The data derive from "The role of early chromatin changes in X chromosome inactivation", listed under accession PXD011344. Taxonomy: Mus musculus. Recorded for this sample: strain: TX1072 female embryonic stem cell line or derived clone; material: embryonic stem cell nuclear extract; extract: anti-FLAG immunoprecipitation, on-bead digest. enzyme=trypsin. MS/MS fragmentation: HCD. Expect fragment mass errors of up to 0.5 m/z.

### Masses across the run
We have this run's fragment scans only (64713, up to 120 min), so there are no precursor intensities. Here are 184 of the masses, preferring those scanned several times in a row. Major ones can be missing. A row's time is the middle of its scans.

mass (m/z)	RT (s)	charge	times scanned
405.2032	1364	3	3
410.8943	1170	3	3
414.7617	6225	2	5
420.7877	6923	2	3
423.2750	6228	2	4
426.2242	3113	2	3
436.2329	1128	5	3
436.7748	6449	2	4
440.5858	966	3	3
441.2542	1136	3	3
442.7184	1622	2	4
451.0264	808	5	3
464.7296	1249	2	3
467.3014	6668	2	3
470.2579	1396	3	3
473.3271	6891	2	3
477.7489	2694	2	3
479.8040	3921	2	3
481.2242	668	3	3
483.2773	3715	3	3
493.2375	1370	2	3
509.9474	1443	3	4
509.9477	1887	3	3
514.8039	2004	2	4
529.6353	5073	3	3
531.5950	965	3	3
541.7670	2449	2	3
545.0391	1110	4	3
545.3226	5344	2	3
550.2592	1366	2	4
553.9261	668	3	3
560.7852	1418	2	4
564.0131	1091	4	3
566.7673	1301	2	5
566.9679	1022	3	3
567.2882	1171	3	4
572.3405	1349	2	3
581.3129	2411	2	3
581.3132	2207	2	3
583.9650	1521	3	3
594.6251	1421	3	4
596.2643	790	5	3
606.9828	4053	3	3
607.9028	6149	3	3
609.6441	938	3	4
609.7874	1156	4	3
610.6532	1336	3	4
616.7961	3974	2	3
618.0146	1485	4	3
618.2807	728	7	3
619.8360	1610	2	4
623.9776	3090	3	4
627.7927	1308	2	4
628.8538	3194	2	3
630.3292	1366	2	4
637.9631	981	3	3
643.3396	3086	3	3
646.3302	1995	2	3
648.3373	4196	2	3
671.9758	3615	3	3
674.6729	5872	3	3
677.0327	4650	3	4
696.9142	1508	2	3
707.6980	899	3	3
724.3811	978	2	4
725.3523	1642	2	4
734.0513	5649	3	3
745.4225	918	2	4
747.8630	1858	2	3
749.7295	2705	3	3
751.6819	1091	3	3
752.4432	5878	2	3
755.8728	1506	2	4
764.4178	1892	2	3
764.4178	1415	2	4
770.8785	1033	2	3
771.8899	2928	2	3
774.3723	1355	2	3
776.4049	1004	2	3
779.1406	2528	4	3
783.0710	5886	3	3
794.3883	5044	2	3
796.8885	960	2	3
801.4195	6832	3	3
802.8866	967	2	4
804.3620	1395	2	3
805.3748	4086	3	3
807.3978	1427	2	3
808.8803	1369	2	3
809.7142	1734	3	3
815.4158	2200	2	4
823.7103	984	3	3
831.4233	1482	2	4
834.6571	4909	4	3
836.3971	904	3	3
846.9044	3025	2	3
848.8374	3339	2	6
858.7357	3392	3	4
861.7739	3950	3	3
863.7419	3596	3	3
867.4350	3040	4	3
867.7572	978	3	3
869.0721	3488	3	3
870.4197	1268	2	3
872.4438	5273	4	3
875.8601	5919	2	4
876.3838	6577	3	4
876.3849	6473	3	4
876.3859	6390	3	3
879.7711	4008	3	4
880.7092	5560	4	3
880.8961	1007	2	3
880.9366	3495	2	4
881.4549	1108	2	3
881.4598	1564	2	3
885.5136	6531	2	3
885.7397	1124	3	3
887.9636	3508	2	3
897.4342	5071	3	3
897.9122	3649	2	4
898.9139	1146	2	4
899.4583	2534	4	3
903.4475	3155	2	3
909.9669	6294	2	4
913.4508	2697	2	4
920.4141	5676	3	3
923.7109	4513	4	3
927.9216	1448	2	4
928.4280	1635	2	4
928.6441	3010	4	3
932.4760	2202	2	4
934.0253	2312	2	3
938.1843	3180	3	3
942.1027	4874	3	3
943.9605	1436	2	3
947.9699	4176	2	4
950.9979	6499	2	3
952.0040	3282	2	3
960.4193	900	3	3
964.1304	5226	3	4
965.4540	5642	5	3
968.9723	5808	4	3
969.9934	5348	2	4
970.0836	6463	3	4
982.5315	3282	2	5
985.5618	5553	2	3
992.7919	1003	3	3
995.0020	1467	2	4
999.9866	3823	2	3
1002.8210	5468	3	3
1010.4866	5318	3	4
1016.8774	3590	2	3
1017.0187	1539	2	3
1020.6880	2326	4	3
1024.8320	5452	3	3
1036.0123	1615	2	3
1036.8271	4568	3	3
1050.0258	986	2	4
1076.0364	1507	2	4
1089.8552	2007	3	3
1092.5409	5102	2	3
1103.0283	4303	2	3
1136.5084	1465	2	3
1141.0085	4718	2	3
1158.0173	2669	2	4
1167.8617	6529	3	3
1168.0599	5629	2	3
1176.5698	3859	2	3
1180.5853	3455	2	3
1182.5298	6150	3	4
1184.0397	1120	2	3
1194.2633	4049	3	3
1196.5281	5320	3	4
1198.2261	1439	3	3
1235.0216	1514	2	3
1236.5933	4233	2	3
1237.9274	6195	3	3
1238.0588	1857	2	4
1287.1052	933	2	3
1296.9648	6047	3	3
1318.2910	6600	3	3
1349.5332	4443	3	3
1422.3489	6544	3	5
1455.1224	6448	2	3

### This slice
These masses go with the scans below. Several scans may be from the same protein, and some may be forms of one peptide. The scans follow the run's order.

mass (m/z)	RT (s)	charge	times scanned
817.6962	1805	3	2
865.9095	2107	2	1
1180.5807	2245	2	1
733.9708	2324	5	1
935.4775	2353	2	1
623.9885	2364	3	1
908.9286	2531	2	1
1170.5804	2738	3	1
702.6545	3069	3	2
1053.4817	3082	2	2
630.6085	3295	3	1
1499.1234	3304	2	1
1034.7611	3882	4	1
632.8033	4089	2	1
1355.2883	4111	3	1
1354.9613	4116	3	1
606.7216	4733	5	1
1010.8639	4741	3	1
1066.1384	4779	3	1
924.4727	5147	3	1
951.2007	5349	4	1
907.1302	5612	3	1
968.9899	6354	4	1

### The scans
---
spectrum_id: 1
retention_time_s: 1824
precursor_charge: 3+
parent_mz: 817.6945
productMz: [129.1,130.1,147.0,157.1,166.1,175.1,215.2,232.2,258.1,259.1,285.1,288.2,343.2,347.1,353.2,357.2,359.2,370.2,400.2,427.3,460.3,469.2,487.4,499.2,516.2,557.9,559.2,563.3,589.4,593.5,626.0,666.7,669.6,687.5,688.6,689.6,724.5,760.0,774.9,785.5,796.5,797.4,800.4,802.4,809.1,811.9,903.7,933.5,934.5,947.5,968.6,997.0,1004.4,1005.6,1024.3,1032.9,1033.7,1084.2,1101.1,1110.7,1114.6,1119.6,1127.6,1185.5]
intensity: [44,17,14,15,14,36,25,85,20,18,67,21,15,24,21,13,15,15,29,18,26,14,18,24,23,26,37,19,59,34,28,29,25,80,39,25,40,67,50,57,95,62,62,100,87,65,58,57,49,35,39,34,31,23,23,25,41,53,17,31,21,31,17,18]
Matched peaks: 175.1 [y1 +R], 232.2 [y2 +G], 347.1 [y3 +D], 460.3 [y4 +L], 559.2 [y5 +V], 687.5 [y7 +GA], 802.4 [y8 +D], 933.5 [y9 +M], 1004.4 [y10 +A], 1119.6 [y11 +D], 669.6 [y13++ +AM[Oxidation]], 1084.2 [y20++], 285.1 [b2 +FH], 400.2 [b3 +D], 343.2 [b5++ +KR], 1114.6 [b9], 557.9 [b9++], 1185.5 [b10 +A], 593.5 [b10++], 666.7 [b11++ +M[Oxidation]], 724.5 [b12++ +D], 760.0 [b13++ +A], 1110.7 [b20++], 157.1 [y1-H2O], 215.2 [y2-NH3], 811.9 [parent-H2O+++], 688.6 [y7 iso1], 1005.6 [y10 iso1]
Match: FHDKRDAEDAM[Oxidation]DAMDGAVLDGR
How sure: very high, 99%
Alternative assignments: n/a
From: Serine/arginine-rich splicing factor 2 (Srsf2, Q62093)

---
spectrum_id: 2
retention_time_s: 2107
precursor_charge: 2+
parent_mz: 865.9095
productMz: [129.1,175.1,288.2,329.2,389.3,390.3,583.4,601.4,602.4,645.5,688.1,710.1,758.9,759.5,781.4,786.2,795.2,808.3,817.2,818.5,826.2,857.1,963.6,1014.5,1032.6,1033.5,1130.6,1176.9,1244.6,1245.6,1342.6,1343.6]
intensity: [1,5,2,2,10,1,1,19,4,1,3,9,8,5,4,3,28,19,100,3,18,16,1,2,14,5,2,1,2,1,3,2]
Matched peaks: 175.1 [y1 +R], 288.2 [y2 +L], 389.3 [y3 +T], 601.4 [y5 +PD], 758.9 [y12++], 329.2 [b3 +VDN], 963.6 [b8], 1130.6 [b9 +S[Phospho]], 1342.6 [b11 +PD], 583.4 [y5-H2O], 710.1 [y12-H3PO4++], 1032.6 [b9-H3PO4], 1244.6 [b11-H3PO4], 817.2 [parent-H3PO4++], 857.1 [parent-H2O++], 390.3 [y3 iso1], 602.4 [y5 iso1], 1033.5 [b9-H3PO4 iso1], 1245.6 [b11-H3PO4 iso1], 1343.6 [b11 iso1]
Match: VDNLTYRTS[Phospho]PDTLR
How sure: high, 95%
Alternative assignments: n/a
From: Serine/arginine-rich splicing factor 2 (Srsf2, Q62093)

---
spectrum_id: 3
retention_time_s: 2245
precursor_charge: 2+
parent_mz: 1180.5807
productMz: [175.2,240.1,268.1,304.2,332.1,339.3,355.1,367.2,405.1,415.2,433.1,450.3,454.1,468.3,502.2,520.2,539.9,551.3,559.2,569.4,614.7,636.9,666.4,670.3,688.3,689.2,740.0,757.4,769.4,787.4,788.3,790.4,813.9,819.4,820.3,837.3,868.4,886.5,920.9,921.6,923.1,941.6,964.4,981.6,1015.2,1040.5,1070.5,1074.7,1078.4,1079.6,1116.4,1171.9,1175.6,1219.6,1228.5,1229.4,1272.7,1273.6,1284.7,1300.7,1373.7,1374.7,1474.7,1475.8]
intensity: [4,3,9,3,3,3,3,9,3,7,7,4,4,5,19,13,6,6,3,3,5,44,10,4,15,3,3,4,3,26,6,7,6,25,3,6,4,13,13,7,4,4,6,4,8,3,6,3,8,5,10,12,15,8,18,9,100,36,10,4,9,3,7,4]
Matched peaks: 175.2 [y1 +R], 569.4 [y4 +HKE], 666.4 [y5 +P], 981.6 [y8 +PSM], 1078.4 [y9 +P], 1175.6 [y10 +P], 1272.7 [y11 +P], 636.9 [y11++], 1373.7 [y12 +T], 1474.7 [y13 +T], 920.9 [y17++], 1015.2 [y19++ +TS], 1116.4 [y21++ +SD], 332.1 [b3 +[Acetyl]-SSD], 433.1 [b4 +T], 520.2 [b5 +S], 688.3 [b7 +PA], 787.4 [b8 +V], 886.5 [b9 +V], 551.3 [y4-H2O], 502.2 [b5-H2O], 670.3 [b7-H2O], 769.4 [b8-H2O], 868.4 [b9-H2O], 1070.5 [b11-H2O], 405.1 [a4], 1171.9 [parent-H2O++], 689.2 [b7 iso1], 788.3 [b8 iso1], 1079.6 [y9 iso1], 1273.6 [y11 iso1], 1374.7 [y12 iso1], 1475.8 [y13 iso1]
Match: [Acetyl]-SSDTSPAVVTTPPPPSMPHKER
How sure: very high, 99%
Alternative assignments: n/a
From: Gamma-adducin (Add3, Q9QYB5)

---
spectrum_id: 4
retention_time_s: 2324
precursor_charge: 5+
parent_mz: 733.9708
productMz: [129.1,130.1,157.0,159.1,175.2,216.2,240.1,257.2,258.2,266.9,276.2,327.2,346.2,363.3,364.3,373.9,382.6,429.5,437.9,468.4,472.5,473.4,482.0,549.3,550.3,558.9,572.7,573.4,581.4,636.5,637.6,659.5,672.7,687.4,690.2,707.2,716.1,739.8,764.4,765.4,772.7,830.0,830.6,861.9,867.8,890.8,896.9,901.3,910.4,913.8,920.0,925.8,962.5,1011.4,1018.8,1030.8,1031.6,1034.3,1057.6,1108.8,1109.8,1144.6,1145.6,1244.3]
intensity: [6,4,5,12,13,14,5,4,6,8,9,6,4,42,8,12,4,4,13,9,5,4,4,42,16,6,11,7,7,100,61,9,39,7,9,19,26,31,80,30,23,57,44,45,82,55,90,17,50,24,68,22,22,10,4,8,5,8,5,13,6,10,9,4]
Matched peaks: 175.2 [y1 +R], 276.2 [y2 +T], 363.3 [y3 +S], 549.3 [y4 +W], 636.5 [y5 +S], 764.4 [y6 +Q], 1018.8 [y18++], 468.4 [b4], 1144.6 [b10], 572.7 [b10++], 672.7 [b12++ +QA], 716.1 [b13++ +S], 772.7 [b14++ +L], 1030.8 [b19++], 1108.8 [b20++ +R], 739.8 [b20+++], 1244.3 [b23++ +PSS], 830.0 [b23+++], 867.8 [b24+++ +L], 896.9 [b25+++ +S], 925.8 [b26+++ +S], 346.2 [y3-NH3], 240.1 [b2-H2O], 901.3 [b17-H2O++], 129.1 [a1], 327.2 [a3], 910.4 [b8 or b17++], 913.8 [y25-H2O+++ or y25-NH3+++], 962.5 [y8-NH3 or y26+++], 159.1 [imm(W)], 364.3 [y3 iso1], 550.3 [y4 iso1], 765.4 [y6 iso1], 1145.6 [b10 iso1]
Match: RTPLPSEEPHQASLSSTLQRPSSLSSQQSWSTR
How sure: very high, 99%
Alternative assignments: n/a
From: LIM domain only 7 (Lmo7, E9PYF4)

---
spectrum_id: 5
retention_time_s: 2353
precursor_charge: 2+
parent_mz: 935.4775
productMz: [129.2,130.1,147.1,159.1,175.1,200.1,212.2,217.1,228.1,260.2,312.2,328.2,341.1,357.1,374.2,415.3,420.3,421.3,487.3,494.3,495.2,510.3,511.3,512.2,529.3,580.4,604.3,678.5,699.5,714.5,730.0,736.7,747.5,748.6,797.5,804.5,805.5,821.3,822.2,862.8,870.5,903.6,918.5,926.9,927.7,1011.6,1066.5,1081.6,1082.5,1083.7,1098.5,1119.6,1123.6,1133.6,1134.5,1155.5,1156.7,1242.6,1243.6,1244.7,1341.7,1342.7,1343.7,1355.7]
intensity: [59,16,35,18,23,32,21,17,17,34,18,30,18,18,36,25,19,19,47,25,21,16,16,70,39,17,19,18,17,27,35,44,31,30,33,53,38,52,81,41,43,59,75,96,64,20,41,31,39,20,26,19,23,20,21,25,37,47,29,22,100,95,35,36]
Matched peaks: 147.1 [y1 +K], 260.2 [y2 +L], 374.2 [y3 +N], 487.3 [y4 +L], 747.5 [y6 +PY], 804.5 [y7 +G], 918.5 [y8 +N], 1081.6 [y9 +Y], 1244.7 [y10 +Y], 1341.7 [y11 +P], 200.1 [b2 +KA], 328.2 [b3 +Q], 415.3 [b4 +S], 529.3 [b5 +N], 1066.5 [b9], 1123.6 [b10 +G], 129.2 [y1-H2O], 512.2 [b5-NH3], 926.9 [parent-H2O++], 1342.7 [y11 iso1]
Match: KAQSNPYYNGPYLNLK
How sure: very high, 99%
Alternative assignments: n/a
From: LIM domain only 7 (Lmo7, E9PYF4)

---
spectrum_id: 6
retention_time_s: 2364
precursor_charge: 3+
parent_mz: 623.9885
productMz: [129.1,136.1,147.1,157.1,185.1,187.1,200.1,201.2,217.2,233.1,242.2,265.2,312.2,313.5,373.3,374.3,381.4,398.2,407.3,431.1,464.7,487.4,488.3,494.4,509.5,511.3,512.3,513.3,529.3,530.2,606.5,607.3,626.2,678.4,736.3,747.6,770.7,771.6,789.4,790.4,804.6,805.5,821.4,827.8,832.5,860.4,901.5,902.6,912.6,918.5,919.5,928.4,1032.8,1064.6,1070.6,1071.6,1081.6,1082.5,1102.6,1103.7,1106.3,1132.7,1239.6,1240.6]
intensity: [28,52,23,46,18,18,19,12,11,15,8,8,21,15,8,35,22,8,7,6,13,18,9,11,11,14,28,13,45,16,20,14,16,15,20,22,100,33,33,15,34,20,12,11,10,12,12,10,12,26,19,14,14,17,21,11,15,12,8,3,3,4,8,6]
Same neutral mass as scan 5, at another charge and at about the same time. The peaks in common include scan 5's b5, y1, y3, y4, y6, y7, y8 and y9.
Matched peaks: 147.1 [y1 +K], 374.3 [y3 +NL], 487.4 [y4 +L], 747.6 [y6 +PY], 804.6 [y7 +G], 918.5 [y8 +N], 1081.6 [y9 +Y], 200.1 [b2 +KA], 529.3 [b5 +QSN], 265.2 [b5++], 626.2 [b6 +P], 789.4 [b7 +Y], 129.1 [y1-H2O], 901.5 [y8-NH3], 1064.6 [y9-NH3], 398.2 [b4-NH3], 511.3 [b5-H2O], 512.3 [b5-NH3], 136.1 [imm(Y)], 513.3 [b5-NH3 iso1], 530.2 [b5 iso1], 790.4 [b7 iso1], 805.5 [y7 iso1], 919.5 [y8 iso1], 1082.5 [y9 iso1]
Match: KAQSNPYYNGPYLNLK
How sure: very high, 99%
Alternative assignments: n/a
From: LIM domain only 7 (Lmo7, E9PYF4)

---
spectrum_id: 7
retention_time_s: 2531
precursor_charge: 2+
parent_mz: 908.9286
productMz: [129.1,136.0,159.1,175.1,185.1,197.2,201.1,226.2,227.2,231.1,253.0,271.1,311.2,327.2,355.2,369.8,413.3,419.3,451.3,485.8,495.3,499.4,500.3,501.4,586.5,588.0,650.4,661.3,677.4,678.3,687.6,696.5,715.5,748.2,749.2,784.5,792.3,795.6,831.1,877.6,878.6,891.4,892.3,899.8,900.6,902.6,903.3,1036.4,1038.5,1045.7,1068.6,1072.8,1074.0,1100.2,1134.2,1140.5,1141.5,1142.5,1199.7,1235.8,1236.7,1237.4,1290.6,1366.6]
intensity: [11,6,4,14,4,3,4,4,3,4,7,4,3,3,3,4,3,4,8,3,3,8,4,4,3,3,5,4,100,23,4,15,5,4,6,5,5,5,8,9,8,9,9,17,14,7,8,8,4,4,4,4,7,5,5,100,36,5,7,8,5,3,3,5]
Matched peaks: 175.1 [y1 +R], 451.3 [y3 +YL], 677.4 [y5 +PE], 696.5 [y11++], 311.2 [b2 +YF], 1140.5 [b9], 1366.6 [b11 +PE], 271.1 [y2-NH3], 899.8 [parent-H2O++], 1141.5 [b9 iso1]
Match: YFDRINESDPEYLR
How sure: very high, 99%
Alternative assignments: n/a
From: Gamma-adducin (Add3, Q9QYB5)

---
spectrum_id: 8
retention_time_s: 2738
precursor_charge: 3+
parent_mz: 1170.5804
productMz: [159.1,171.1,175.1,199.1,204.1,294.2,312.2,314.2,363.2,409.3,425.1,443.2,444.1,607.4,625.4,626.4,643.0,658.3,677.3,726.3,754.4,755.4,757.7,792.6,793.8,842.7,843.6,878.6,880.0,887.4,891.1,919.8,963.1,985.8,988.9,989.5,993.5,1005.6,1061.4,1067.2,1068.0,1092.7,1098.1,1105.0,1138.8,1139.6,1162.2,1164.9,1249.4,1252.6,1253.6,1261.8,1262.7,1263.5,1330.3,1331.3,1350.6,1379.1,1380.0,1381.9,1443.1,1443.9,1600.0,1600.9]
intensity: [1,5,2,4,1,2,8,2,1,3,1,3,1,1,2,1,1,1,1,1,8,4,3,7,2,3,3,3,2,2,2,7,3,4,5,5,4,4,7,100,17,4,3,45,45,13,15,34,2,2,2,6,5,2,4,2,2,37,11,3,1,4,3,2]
Matched peaks: 175.1 [y1 +R], 1162.2 [y21++], 1261.8 [y23++ +QA], 1330.3 [y24++ +H], 887.4 [y24+++], 1379.1 [y25++ +P], 919.8 [y25+++], 1005.6 [y27+++ +EE], 1600.0 [y29++ +PS], 1067.2 [y29+++], 1105.0 [y30+++ +L], 199.1 [b2 +TP], 312.2 [b3 +L], 409.3 [b4 +P], 625.4 [b6 +SE], 754.4 [b7 +E], 171.1 [a2], 1164.9 [parent-H2O+++], 159.1 [imm(W)], 755.4 [b7 iso1]
Match: TPLPSEEPHQASLSSTLQRPSSLSSQQSWSTR
How sure: high, 90%
Alternative assignments: n/a
From: LIM domain only 7 (Lmo7, E9PYF4)

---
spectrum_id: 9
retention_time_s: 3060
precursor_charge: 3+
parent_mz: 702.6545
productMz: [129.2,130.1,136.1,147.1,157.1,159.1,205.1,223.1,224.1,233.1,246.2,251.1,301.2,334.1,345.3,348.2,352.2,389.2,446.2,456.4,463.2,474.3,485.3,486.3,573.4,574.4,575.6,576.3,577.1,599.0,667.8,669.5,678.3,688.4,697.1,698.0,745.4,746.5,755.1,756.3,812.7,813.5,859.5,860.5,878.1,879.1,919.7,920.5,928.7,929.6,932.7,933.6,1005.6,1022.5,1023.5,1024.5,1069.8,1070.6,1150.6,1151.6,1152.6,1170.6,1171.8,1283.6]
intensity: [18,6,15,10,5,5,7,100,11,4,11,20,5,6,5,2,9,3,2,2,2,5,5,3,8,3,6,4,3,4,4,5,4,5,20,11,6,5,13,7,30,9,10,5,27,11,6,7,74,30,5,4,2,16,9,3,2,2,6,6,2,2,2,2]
Matched peaks: 147.1 [y1 +K], 246.2 [y2 +V], 345.3 [y3 +V], 474.3 [y4 +E], 573.4 [y5 +V], 688.4 [y6 +D], 745.4 [y7 +G], 859.5 [y8 +N], 1022.5 [y9 +Y], 1150.6 [y10 +K], 755.1 [y13++ +DGW], 812.7 [y14++ +D], 878.1 [y15++ +M], 928.7 [y16++ +T], 251.1 [b2 +SY], 352.2 [b3 +T], 129.2 [y1-H2O], 233.1 [b2-H2O], 334.1 [b3-H2O], 223.1 [a2], 136.1 [imm(Y)], 159.1 [imm(W)], 574.4 [y5 iso1], 860.5 [y8 iso1], 1023.5 [y9 iso1]
Match: SYTMDDGWKYNGDVEVVK
How sure: very high, 99%
Alternative assignments: n/a
From: LIM domain only 7 (Lmo7, E9PYF4)

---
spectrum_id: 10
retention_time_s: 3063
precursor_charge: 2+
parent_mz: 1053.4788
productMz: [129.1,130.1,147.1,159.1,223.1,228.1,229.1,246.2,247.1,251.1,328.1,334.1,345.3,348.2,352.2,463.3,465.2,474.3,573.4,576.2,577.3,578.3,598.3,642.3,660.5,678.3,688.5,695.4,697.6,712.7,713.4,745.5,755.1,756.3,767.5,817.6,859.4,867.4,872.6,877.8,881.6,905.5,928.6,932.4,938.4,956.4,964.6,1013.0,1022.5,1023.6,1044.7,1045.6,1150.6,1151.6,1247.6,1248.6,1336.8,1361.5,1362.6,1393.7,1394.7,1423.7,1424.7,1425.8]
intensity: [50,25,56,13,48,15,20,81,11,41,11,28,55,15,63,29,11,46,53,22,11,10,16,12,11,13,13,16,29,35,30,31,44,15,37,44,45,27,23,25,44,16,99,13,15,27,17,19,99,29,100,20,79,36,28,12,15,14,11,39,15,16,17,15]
Same neutral mass as scan 9, in a different charge state and at about the same time. The peaks in common include that scan's y5, y6, y7, y8, y9, y10, y13++ and y16++.
Matched peaks: 147.1 [y1 +K], 246.2 [y2 +V], 345.3 [y3 +V], 474.3 [y4 +E], 573.4 [y5 +V], 688.5 [y6 +D], 745.5 [y7 +G], 859.4 [y8 +N], 1022.5 [y9 +Y], 1150.6 [y10 +K], 1336.8 [y11 +W], 1393.7 [y12 +G], 697.6 [y12++], 755.1 [y13++ +D], 928.6 [y16++ +TMD], 251.1 [b2 +SY], 352.2 [b3 +T], 598.3 [b5 +MD], 956.4 [b8 +DGW], 1247.6 [b10 +KY], 1361.5 [b11 +N], 767.5 [b13++ +GD], 881.6 [b15++ +VE], 129.1 [y1-H2O], 228.1 [y2-H2O], 229.1 [y2-NH3], 334.1 [b3-H2O], 465.2 [b4-H2O], 938.4 [b8-H2O], 223.1 [a2], 1044.7 [parent-H2O++], 159.1 [imm(W)], 1023.6 [y9 iso1], 1151.6 [y10 iso1], 1248.6 [b10 iso1], 1362.6 [b11 iso1], 1394.7 [y12 iso1]
Match: SYTMDDGWKYNGDVEVVK
How sure: very high, 99%
Alternative assignments: n/a
From: LIM domain only 7 (Lmo7, E9PYF4)

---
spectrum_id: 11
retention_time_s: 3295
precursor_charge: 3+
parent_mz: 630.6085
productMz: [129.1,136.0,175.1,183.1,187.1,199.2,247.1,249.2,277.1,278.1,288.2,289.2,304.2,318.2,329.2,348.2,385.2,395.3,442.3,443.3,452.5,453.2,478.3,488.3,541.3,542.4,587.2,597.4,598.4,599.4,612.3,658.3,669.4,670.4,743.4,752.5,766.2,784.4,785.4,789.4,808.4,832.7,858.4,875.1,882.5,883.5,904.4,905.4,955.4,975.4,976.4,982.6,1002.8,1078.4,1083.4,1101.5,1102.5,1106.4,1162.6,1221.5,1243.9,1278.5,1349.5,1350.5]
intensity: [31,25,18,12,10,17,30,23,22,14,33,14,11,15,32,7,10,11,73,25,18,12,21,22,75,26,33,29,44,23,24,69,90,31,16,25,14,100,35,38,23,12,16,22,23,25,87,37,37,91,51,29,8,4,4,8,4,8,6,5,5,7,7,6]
Matched peaks: 175.1 [y1 +R], 329.2 [y3 +D[Dehydrated]G], 442.3 [y4 +L], 541.3 [y5 +V], 612.3 [y6 +A], 669.4 [y7 +G], 784.4 [y8 +D], 1101.5 [y11 +DAM], 587.2 [b5], 658.3 [b6 +A], 789.4 [b7 +M], 395.3 [b7++], 904.4 [b8 +D], 975.4 [b9 +A], 488.3 [b9++], 1106.4 [b10 +M], 1221.5 [b11 +D], 1278.5 [b12 +G], 1349.5 [b13 +A], 1083.4 [y11-H2O], 129.1 [a1], 1078.4 [a10], 858.4 [b17++ or y17-H2O++], 443.3 [y4 iso1], 542.4 [y5 iso1], 670.4 [y7 iso1], 785.4 [y8 iso1], 905.4 [b8 iso1], 976.4 [b9 iso1], 1102.5 [y11 iso1], 1350.5 [b13 iso1]
Match: RDAEDAMDAMDGAVLD[Dehydrated]GR
How sure: high, 85%
Alternative assignments: n/a
From: Serine/arginine-rich splicing factor 2 (Srsf2, Q62093)

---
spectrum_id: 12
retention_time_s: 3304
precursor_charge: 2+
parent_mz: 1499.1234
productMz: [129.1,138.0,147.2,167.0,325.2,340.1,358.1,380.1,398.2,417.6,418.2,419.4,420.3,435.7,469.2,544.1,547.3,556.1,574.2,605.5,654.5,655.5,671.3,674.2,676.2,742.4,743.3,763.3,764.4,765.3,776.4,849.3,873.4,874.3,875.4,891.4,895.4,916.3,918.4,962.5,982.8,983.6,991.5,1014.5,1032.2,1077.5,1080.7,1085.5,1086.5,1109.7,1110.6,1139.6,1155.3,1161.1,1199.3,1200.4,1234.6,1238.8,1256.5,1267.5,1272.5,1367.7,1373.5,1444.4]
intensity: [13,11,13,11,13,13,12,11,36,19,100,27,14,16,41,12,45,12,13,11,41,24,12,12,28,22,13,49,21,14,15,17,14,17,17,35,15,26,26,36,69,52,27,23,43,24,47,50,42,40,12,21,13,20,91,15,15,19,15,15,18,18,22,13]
Matched peaks: 147.2 [y1 +K], 418.2 [y4 +PCA], 547.3 [y5 +E], 676.2 [y6 +E], 763.3 [y7 +S], 891.4 [y8 +Q], 962.5 [y9 +A], 1109.7 [y10 +F], 1367.7 [y12 +EE], 574.2 [b6], 129.1 [y1-H2O], 873.4 [y8-H2O], 874.3 [y8-NH3], 398.2 [b4-H2O], 469.2 [b5-H2O], 742.4 [b8-H2O], 1267.5 [b12-H2O], 895.4 [a9], 419.4 [y4 iso1], 764.4 [y7 iso1], 1110.6 [y10 iso1]
Match: EGTQASEGYFSQSQEEEFAQSEEPCAK as its M+1 isotope
How sure: high, 90%
Alternative assignments: n/a
From: Drebrin (Dbn1, Q9QXS6)

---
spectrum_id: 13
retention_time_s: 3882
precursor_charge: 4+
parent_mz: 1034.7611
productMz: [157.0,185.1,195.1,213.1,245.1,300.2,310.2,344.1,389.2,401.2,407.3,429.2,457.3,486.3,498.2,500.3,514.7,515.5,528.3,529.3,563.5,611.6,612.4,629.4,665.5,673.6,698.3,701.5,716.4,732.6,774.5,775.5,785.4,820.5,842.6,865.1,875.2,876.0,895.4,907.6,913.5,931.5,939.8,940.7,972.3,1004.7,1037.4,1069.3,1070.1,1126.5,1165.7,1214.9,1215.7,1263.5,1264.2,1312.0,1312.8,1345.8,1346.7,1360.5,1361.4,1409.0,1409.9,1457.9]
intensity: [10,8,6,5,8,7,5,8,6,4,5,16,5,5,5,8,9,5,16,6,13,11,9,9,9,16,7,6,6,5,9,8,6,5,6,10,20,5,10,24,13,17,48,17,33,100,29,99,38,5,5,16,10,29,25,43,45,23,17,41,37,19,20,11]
Matched peaks: 1345.8 [y12], 673.6 [y12++], 774.5 [y14++ +TT], 1214.9 [y22++], 1263.5 [y23++ +P], 842.6 [y23+++], 1312.0 [y24++ +P], 875.2 [y24+++], 1360.5 [y25++ +P], 907.6 [y25+++], 1409.0 [y26++ +P], 939.8 [y26+++], 972.3 [y27+++ +P], 1069.3 [y30+++ +PPP], 185.1 [b2 +AL], 300.2 [b3 +D], 429.2 [b4 +E], 528.3 [b5 +V], 629.4 [b6 +T], 716.4 [b7 +S], 931.5 [b9 +SQ], 563.5 [b11++ +PP], 457.3 [y4-H2O], 698.3 [b7-H2O], 785.4 [b8-H2O], 913.5 [b9-H2O], 157.0 [a2], 401.2 [a4], 500.3 [a5], 529.3 [b5 iso1], 1346.7 [y12 iso1]
Match: ALDEVTSSQPPPPPPPPPPTQEAQETTPSLDEELSKEAK as its M+1 isotope
How sure: low, 45%
Alternative assignments: ALDEVTSSQPPPPPPPPPPTQ[Deamidated]EAQETTPSLDEELSKEAK - very low, 20%; ALDEVTSSQPPPPPPPPPPTQEAQ[Deamidated]ETTPSLDEELSKEAK - very low, 20%
From: Drebrin (Dbn1, Q9QXS6), if the peptide is right

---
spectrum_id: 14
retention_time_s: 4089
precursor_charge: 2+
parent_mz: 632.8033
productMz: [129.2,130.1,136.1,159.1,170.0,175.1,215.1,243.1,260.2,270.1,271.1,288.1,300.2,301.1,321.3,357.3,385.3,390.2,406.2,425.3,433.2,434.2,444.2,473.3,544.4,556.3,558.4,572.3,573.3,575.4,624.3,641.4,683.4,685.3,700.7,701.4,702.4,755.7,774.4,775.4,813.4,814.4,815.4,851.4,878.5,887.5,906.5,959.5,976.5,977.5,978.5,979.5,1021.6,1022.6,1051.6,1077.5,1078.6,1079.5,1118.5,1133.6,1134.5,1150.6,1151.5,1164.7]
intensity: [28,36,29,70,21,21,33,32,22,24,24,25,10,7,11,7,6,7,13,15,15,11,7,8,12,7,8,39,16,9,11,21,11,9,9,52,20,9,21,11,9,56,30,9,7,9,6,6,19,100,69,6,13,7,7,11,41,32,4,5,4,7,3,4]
Matched peaks: 175.1 [y1 +R], 425.3 [y3 +YS], 572.3 [y4 +F], 701.4 [y5 +E], 814.4 [y6 +L], 977.5 [y7 +Y], 1078.6 [y8 +T], 288.1 [b2 +WT], 683.4 [y5-H2O], 959.5 [y7-H2O], 270.1 [b2-H2O], 433.2 [b3-H2O], 260.2 [a2], 136.1 [imm(Y)], 573.3 [y4 iso1], 702.4 [y5 iso1], 815.4 [y6 iso1], 978.5 [y7 iso1], 1079.5 [y8 iso1]
Match: WTYLEFYSR
How sure: very high, 99%
Alternative assignments: n/a
From: Unconventional myosin-Va (Myo5c, E9Q1F5)

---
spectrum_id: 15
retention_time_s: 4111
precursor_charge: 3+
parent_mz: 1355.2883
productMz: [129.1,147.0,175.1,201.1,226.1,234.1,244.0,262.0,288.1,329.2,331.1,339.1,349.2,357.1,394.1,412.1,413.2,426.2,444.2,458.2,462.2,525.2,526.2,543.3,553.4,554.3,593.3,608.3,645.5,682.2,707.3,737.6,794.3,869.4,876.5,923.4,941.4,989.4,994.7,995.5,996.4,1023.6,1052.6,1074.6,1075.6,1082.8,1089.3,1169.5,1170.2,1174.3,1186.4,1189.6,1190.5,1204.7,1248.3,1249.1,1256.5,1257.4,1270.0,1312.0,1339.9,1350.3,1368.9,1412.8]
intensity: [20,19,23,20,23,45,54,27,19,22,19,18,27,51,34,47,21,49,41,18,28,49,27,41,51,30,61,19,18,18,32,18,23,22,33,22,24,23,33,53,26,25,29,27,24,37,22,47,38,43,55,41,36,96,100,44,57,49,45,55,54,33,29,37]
Matched peaks: 349.2 [y3 +DSK], 593.3 [y5 +PF], 707.3 [y6 +N], 794.3 [y7 +S], 923.4 [y8 +E], 1052.6 [y9 +E], 1189.6 [y10 +H], 1204.7 [y21++], 1248.3 [y22++ +S], 1312.0 [y23++ +Q], 1368.9 [y24++ +L], 175.1 [b2 +SS], 262.0 [b3 +S], 462.2 [b5 +LS], 129.1 [y1-H2O], 331.1 [y3-H2O], 444.2 [b5-H2O], 543.3 [b6-H2O], 147.0 [y1 or a2], 234.1 [y2 or a3], 1190.5 [y10 iso1]
Match: SSSLSVTTDFSESLQSPYTESKEVN[Deamidated]GIHEESNPFDSK
How sure: moderate, 65%
Alternative assignments: n/a
From: LIM domain only 7 (Lmo7, E9PYF4), if the peptide is right

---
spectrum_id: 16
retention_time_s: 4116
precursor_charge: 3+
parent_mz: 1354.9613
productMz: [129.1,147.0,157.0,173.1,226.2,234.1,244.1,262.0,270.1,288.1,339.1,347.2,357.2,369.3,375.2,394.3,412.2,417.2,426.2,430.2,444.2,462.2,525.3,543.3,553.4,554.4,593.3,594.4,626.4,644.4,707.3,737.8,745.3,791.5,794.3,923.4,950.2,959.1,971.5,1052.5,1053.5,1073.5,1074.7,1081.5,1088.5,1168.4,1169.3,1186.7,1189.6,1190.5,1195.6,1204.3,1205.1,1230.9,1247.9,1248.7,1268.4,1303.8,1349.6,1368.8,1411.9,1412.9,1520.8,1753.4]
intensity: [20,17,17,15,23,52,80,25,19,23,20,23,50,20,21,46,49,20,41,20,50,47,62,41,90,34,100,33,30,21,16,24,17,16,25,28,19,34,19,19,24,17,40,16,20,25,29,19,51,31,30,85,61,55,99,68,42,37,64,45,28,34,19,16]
Matched peaks: 593.3 [y5], 707.3 [y6 +N], 794.3 [y7 +S], 923.4 [y8 +E], 1052.5 [y9 +E], 1189.6 [y10 +H], 737.8 [y13++ +NGI], 1204.3 [y21++], 1247.9 [y22++ +S], 1411.9 [y25++ +SLQ], 1168.4 [y31+++], 262.0 [b3 +SSS], 375.2 [b4 +L], 462.2 [b5 +S], 959.1 [b18++], 129.1 [y1-H2O], 157.0 [b2-H2O], 244.1 [b3-H2O], 357.2 [b4-H2O], 444.2 [b5-H2O], 543.3 [b6-H2O], 644.4 [b7-H2O], 745.3 [b8-H2O], 347.2 [a4], 147.0 [y1 or a2], 234.1 [y2 or a3], 594.4 [y5 iso1], 1190.5 [y10 iso1]
Match: SSSLSVTTDFSESLQSPYTESKEVNGIHEESNPFDSK
How sure: high, 90%
Alternative assignments: n/a
From: LIM domain only 7 (Lmo7, E9PYF4)

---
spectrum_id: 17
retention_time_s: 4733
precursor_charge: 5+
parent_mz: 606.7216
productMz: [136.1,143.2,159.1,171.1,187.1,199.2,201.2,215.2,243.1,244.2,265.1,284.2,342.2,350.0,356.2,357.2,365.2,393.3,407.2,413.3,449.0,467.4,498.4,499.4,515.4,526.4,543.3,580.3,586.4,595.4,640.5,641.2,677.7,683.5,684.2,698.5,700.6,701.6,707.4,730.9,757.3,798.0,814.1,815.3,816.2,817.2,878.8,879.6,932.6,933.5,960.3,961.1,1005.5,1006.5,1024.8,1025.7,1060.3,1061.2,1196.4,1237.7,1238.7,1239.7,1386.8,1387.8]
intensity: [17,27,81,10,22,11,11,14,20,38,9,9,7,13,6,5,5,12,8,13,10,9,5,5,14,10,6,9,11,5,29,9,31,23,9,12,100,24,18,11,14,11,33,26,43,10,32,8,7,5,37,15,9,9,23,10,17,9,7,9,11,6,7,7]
Matched peaks: 201.2 [y3++ +LLR], 515.4 [y4 +N], 449.0 [y7++ +HED], 595.4 [y9++ +RH], 700.6 [y11++ +PI], 814.1 [y13++ +NI], 543.3 [y13+++], 878.8 [y14++ +E], 960.3 [y15++ +Y], 640.5 [y15+++], 1024.8 [y16++ +E], 683.5 [y16+++], 1060.3 [y17++ +A], 730.9 [y18+++ +A], 1196.4 [y20++ +SN], 798.0 [y20+++], 171.1 [b2 +GL], 284.2 [b3 +I], 413.3 [b4 +E], 526.4 [b5 +I], 816.2 [b15++], 1386.8 [b13-NH3], 143.2 [a2], 698.5 [a7], 136.1 [imm(Y)], 1387.8 [b13-NH3 iso1]
Match: GLIEIISNAAEYENIPIRHHEDNLLR
How sure: very high, 99%
Alternative assignments: n/a
From: U5 small nuclear ribonucleoprotein 200 kDa helicase (Snrnp200, Q6P4T2)

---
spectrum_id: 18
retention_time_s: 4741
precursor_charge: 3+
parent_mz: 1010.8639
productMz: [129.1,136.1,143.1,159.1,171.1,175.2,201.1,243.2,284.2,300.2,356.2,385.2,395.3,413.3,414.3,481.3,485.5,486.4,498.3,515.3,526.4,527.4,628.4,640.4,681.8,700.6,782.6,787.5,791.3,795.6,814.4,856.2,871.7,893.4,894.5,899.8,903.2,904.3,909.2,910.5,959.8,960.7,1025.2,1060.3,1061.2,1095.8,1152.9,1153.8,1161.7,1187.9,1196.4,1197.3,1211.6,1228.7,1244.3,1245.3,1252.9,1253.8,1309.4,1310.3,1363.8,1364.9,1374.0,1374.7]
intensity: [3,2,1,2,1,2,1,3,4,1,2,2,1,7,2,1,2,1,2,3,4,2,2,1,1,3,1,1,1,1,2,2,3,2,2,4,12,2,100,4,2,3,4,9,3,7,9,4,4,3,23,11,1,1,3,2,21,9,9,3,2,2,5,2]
Matched peaks: 515.3 [y4], 700.6 [y11++], 814.4 [y13++ +NI], 1060.3 [y17++], 1095.8 [y18++ +A], 1152.9 [y19++ +N], 1196.4 [y20++ +S], 1252.9 [y21++ +I], 1309.4 [y22++ +I], 1374.0 [y23++ +E], 284.2 [b3 +GLI], 413.3 [b4 +E], 526.4 [b5 +I], 909.2 [b24-H2O+++ or b24-NH3+++], 414.3 [b4 iso1], 527.4 [b5 iso1]
Match: GLIEIISNAAEYENIPIRHHEDNLLR as its M+1 isotope
How sure: low, 40%
Alternative assignments: GLIEIISNAAEYEN[Deamidated]IPIRHHEDNLLR - very low, 30%; GLIEIISN[Deamidated]AAEYENIPIRHHEDNLLR - very low, 5%
From: U5 small nuclear ribonucleoprotein 200 kDa helicase (Snrnp200, Q6P4T2), if the peptide is right

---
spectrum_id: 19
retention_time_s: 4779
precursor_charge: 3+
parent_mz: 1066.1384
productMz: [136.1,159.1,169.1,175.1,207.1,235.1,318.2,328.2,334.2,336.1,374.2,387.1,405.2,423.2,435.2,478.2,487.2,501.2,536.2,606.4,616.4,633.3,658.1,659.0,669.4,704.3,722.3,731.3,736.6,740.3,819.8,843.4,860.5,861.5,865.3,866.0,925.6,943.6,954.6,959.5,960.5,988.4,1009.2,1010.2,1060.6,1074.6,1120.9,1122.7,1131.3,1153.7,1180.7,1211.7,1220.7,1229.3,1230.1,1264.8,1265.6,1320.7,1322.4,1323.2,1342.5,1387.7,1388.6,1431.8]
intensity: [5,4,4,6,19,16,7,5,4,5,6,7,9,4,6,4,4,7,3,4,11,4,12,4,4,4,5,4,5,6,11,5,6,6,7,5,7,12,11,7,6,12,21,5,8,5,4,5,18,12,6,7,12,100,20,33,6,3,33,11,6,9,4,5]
Matched peaks: 175.1 [y1 +R], 374.2 [y3 +AQ], 487.2 [y4 +L], 616.4 [y5 +E], 731.3 [y6 +D], 860.5 [y7 +E], 959.5 [y8 +V], 1074.6 [y9 +D], 1211.7 [y10 +H], 606.4 [y10++], 1342.5 [y11 +M], 736.6 [y12++ +E], 943.6 [y16++], 1009.2 [y17++ +M], 1131.3 [y19++ +MI], 1229.3 [y21++ +PV], 819.8 [y21+++], 1264.8 [y22++ +A], 1322.4 [y23++ +D], 1387.7 [y24++ +M], 954.6 [y25+++ +S], 988.4 [y26+++ +T], 235.1 [b2 +SF], 336.1 [b3 +T], 423.2 [b4 +S], 669.4 [b6 +MD], 740.3 [b7 +A], 318.2 [b3-H2O], 405.2 [b4-H2O], 536.2 [b5-H2O], 722.3 [b7-H2O], 207.1 [a2], 1060.6 [parent-H2O+++]
Match: SFTSMDAPVMIMNGKDEMHDVEDELAQR
How sure: very high, 99%
Alternative assignments: n/a
From: Gamma-adducin (Add3, Q9QYB5)

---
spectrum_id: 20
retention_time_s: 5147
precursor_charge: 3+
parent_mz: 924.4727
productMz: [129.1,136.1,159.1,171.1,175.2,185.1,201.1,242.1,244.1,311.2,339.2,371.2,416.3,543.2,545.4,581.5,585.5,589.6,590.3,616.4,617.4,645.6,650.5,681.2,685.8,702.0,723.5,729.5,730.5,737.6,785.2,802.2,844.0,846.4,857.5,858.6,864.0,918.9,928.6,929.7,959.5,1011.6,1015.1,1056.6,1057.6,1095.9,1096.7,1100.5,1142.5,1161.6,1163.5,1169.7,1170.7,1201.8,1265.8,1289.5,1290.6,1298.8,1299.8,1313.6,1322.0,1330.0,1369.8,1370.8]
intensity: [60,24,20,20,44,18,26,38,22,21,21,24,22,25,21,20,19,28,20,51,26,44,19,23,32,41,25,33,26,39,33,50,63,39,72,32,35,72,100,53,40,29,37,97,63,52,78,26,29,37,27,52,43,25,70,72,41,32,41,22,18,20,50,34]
Matched peaks: 589.6 [y5], 1161.6 [y10], 581.5 [y10++], 1289.5 [y11 +Q], 645.6 [y11++], 702.0 [y12++ +L], 802.2 [y14++ +SI], 1322.0 [y23++], 242.1 [b4++], 1169.7 [b10], 585.5 [b10++], 1369.8 [b12 +SI], 685.8 [b12++], 371.2 [y3-H2O], 129.1 [b2++ or y1-H2O], 1313.6 [b23++ or y23-H2O++], 918.9 [parent-H2O+++], 1170.7 [b10 iso1], 1290.6 [y11 iso1], 1370.8 [b12 iso1]
Match: KQPEAEEEVESILQQ[Deamidated]EASRLSLEK
How sure: very low, 30%
Alternative assignments: n/a
From: Unconventional myosin-Va (Myo5c, E9Q1F5), if the peptide is right

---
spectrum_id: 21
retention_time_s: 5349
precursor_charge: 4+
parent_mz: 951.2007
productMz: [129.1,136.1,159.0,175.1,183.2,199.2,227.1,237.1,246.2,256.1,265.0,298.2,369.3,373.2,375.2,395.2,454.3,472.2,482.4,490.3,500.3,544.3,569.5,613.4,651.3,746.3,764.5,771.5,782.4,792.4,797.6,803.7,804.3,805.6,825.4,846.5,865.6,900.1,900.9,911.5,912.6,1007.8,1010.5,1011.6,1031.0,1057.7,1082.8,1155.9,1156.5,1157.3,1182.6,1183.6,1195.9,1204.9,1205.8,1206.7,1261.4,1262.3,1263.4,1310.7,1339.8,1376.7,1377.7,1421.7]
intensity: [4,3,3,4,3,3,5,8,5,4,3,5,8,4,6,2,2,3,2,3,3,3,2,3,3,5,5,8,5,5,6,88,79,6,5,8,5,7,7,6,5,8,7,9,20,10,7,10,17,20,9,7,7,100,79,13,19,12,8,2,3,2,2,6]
Matched peaks: 175.1 [y1 +R], 246.2 [y2 +A], 375.2 [y3 +E], 490.3 [y4 +D], 792.4 [y13++], 1156.5 [y20++], 1204.9 [y21++ +P], 803.7 [y21+++], 1261.4 [y22++ +L], 1310.7 [y23++ +V], 265.0 [b2 +TY], 782.4 [b7], 1010.5 [b9 +LD], 1182.6 [b11 +DG], 472.2 [y4-H2O], 651.3 [b6-H2O], 1376.7 [b13-H2O], 237.1 [a2], 1007.8 [y17++ or y27+++], 136.1 [imm(Y)], 1183.6 [b11 iso1]
Match: TYSSDDILDDGVLPPTVTLSETSYQSERLEDEAR
How sure: high, 90%
Alternative assignments: n/a
From: LIM domain only 7 (Lmo7, E9PYF4)

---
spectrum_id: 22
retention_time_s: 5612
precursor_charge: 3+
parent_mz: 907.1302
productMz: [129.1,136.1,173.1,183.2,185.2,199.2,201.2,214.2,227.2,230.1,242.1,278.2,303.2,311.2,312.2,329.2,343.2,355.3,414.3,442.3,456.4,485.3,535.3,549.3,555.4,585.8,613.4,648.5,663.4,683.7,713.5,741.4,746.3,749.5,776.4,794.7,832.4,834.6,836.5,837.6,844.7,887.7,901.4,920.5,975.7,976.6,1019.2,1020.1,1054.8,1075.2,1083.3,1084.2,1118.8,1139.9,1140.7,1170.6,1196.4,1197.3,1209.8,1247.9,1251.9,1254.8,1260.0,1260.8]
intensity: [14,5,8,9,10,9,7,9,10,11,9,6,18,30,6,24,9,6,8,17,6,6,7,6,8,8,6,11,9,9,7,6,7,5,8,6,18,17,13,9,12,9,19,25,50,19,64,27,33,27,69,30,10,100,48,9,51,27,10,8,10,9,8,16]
Matched peaks: 278.2 [y2 +MK], 535.3 [y4 +EQ], 663.4 [y5 +Q], 776.4 [y6 +I], 975.7 [y16++], 1019.2 [y17++ +S], 1083.3 [y18++ +Q], 1139.9 [y19++ +L], 1196.4 [y20++ +I], 1260.0 [y21++ +Q], 201.2 [b2 +VT], 329.2 [b3 +Q], 442.3 [b4 +I], 555.4 [b5 +L], 129.1 [y1-H2O], 183.2 [b2-H2O], 311.2 [b3-H2O], 920.5 [b9-H2O], 173.1 [a2], 414.3 [a4], 901.4 [parent-H2O+++]
Match: VTQILQSPAFREDLECLIQEQMK
How sure: high, 90%
Alternative assignments: n/a
From: Gamma-adducin (Add3, Q9QYB5)

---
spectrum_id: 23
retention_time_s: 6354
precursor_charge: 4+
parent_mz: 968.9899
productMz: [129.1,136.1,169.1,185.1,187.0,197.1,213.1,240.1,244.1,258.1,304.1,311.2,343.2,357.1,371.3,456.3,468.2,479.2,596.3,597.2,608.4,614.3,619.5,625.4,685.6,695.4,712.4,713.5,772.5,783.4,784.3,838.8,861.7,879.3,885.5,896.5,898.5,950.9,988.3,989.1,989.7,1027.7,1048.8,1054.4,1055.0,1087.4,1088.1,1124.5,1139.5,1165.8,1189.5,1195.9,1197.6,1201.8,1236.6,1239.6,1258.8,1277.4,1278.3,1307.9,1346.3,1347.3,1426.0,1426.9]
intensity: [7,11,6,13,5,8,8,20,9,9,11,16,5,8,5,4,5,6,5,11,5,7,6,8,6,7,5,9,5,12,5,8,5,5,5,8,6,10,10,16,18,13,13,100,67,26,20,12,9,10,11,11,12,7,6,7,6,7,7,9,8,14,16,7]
Matched peaks: 304.1 [y2 +ER], 1236.6 [y10], 879.3 [y15++], 1139.5 [y19++], 1195.9 [y20++ +L], 1277.4 [y21++ +Y], 1426.0 [y24++ +PSL], 950.9 [y24+++], 989.1 [y25+++ +N], 1054.4 [y27+++ +PV], 258.1 [b3 +GTV], 371.3 [b4 +L], 614.3 [b6 +DQ], 713.5 [b7 +V], 885.5 [y7-H2O], 240.1 [b3-H2O], 468.2 [b5-H2O], 596.3 [b6-H2O], 597.2 [b6-NH3], 695.4 [b7-H2O], 1189.5 [b12-H2O], 343.2 [a4], 1087.4 [b20++ or y28+++], 136.1 [imm(Y)]
Match: GTVLDQVPVNPSLYLIKYDGFDCVYGLELNKDER
How sure: high, 90%
Alternative assignments: n/a
From: Spindlin-1 (Spin1, Q61142)

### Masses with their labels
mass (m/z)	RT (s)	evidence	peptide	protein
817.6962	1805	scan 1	FHDKRDAEDAM[Oxidation]DAMDGAVLDGR	Srsf2
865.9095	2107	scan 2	VDNLTYRTS[Phospho]PDTLR	Srsf2
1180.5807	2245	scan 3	[Acetyl]-SSDTSPAVVTTPPPPSMPHKER	Add3
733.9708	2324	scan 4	RTPLPSEEPHQASLSSTLQRPSSLSSQQSWSTR	Lmo7
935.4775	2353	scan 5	KAQSNPYYNGPYLNLK	Lmo7
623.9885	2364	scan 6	KAQSNPYYNGPYLNLK	Lmo7
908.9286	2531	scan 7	YFDRINESDPEYLR	Add3
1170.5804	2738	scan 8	TPLPSEEPHQASLSSTLQRPSSLSSQQSWSTR	Lmo7
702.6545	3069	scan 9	SYTMDDGWKYNGDVEVVK	Lmo7
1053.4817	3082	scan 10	SYTMDDGWKYNGDVEVVK	Lmo7
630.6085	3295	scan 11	RDAEDAMDAMDGAVLD[Dehydrated]GR	Srsf2
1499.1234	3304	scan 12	EGTQASEGYFSQSQEEEFAQSEEPCAK as its M+1 isotope	Dbn1
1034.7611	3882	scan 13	ALDEVTSSQPPPPPPPPPPTQEAQETTPSLDEELSKEAK as its M+1 isotope (only a guess)	Dbn1, if the peptide is right
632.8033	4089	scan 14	WTYLEFYSR	Myo5c
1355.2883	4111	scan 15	SSSLSVTTDFSESLQSPYTESKEVN[Deamidated]GIHEESNPFDSK (uncertain)	Lmo7, if the peptide is right
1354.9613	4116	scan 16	SSSLSVTTDFSESLQSPYTESKEVNGIHEESNPFDSK	Lmo7
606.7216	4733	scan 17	GLIEIISNAAEYENIPIRHHEDNLLR	Snrnp200
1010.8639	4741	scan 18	GLIEIISNAAEYENIPIRHHEDNLLR as its M+1 isotope (only a guess)	Snrnp200, if the peptide is right
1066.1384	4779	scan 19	SFTSMDAPVMIMNGKDEMHDVEDELAQR	Add3
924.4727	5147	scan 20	KQPEAEEEVESILQQ[Deamidated]EASRLSLEK (only a guess)	Myo5c, if the peptide is right
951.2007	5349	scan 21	TYSSDDILDDGVLPPTVTLSETSYQSERLEDEAR	Lmo7
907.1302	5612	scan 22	VTQILQSPAFREDLECLIQEQMK	Add3
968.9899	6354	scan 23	GTVLDQVPVNPSLYLIKYDGFDCVYGLELNKDER	Spin1

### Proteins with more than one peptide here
- Scans 1, 2 and 11: 3 peptides of Serine/arginine-rich splicing factor 2 (Srsf2, Q62093). These scans cover residues 18-31 and 62-83 of its 221 residues.
- Scans 3, 7, 19 and 22: 4 peptides of Gamma-adducin (Add3, Q9QYB5). These scans cover residues 2-37, 58-80 and 618-645 of its 706 residues.
- Scans 4, 5, 6, 8, 9, 10, 16 and 21: 6 peptides of LIM domain only 7 (Lmo7, E9PYF4). These scans cover residues 127-142, 749-782, 849-881, 925-942 and 1141-1177 of its 1699 residues. Scan 15 may belong here too.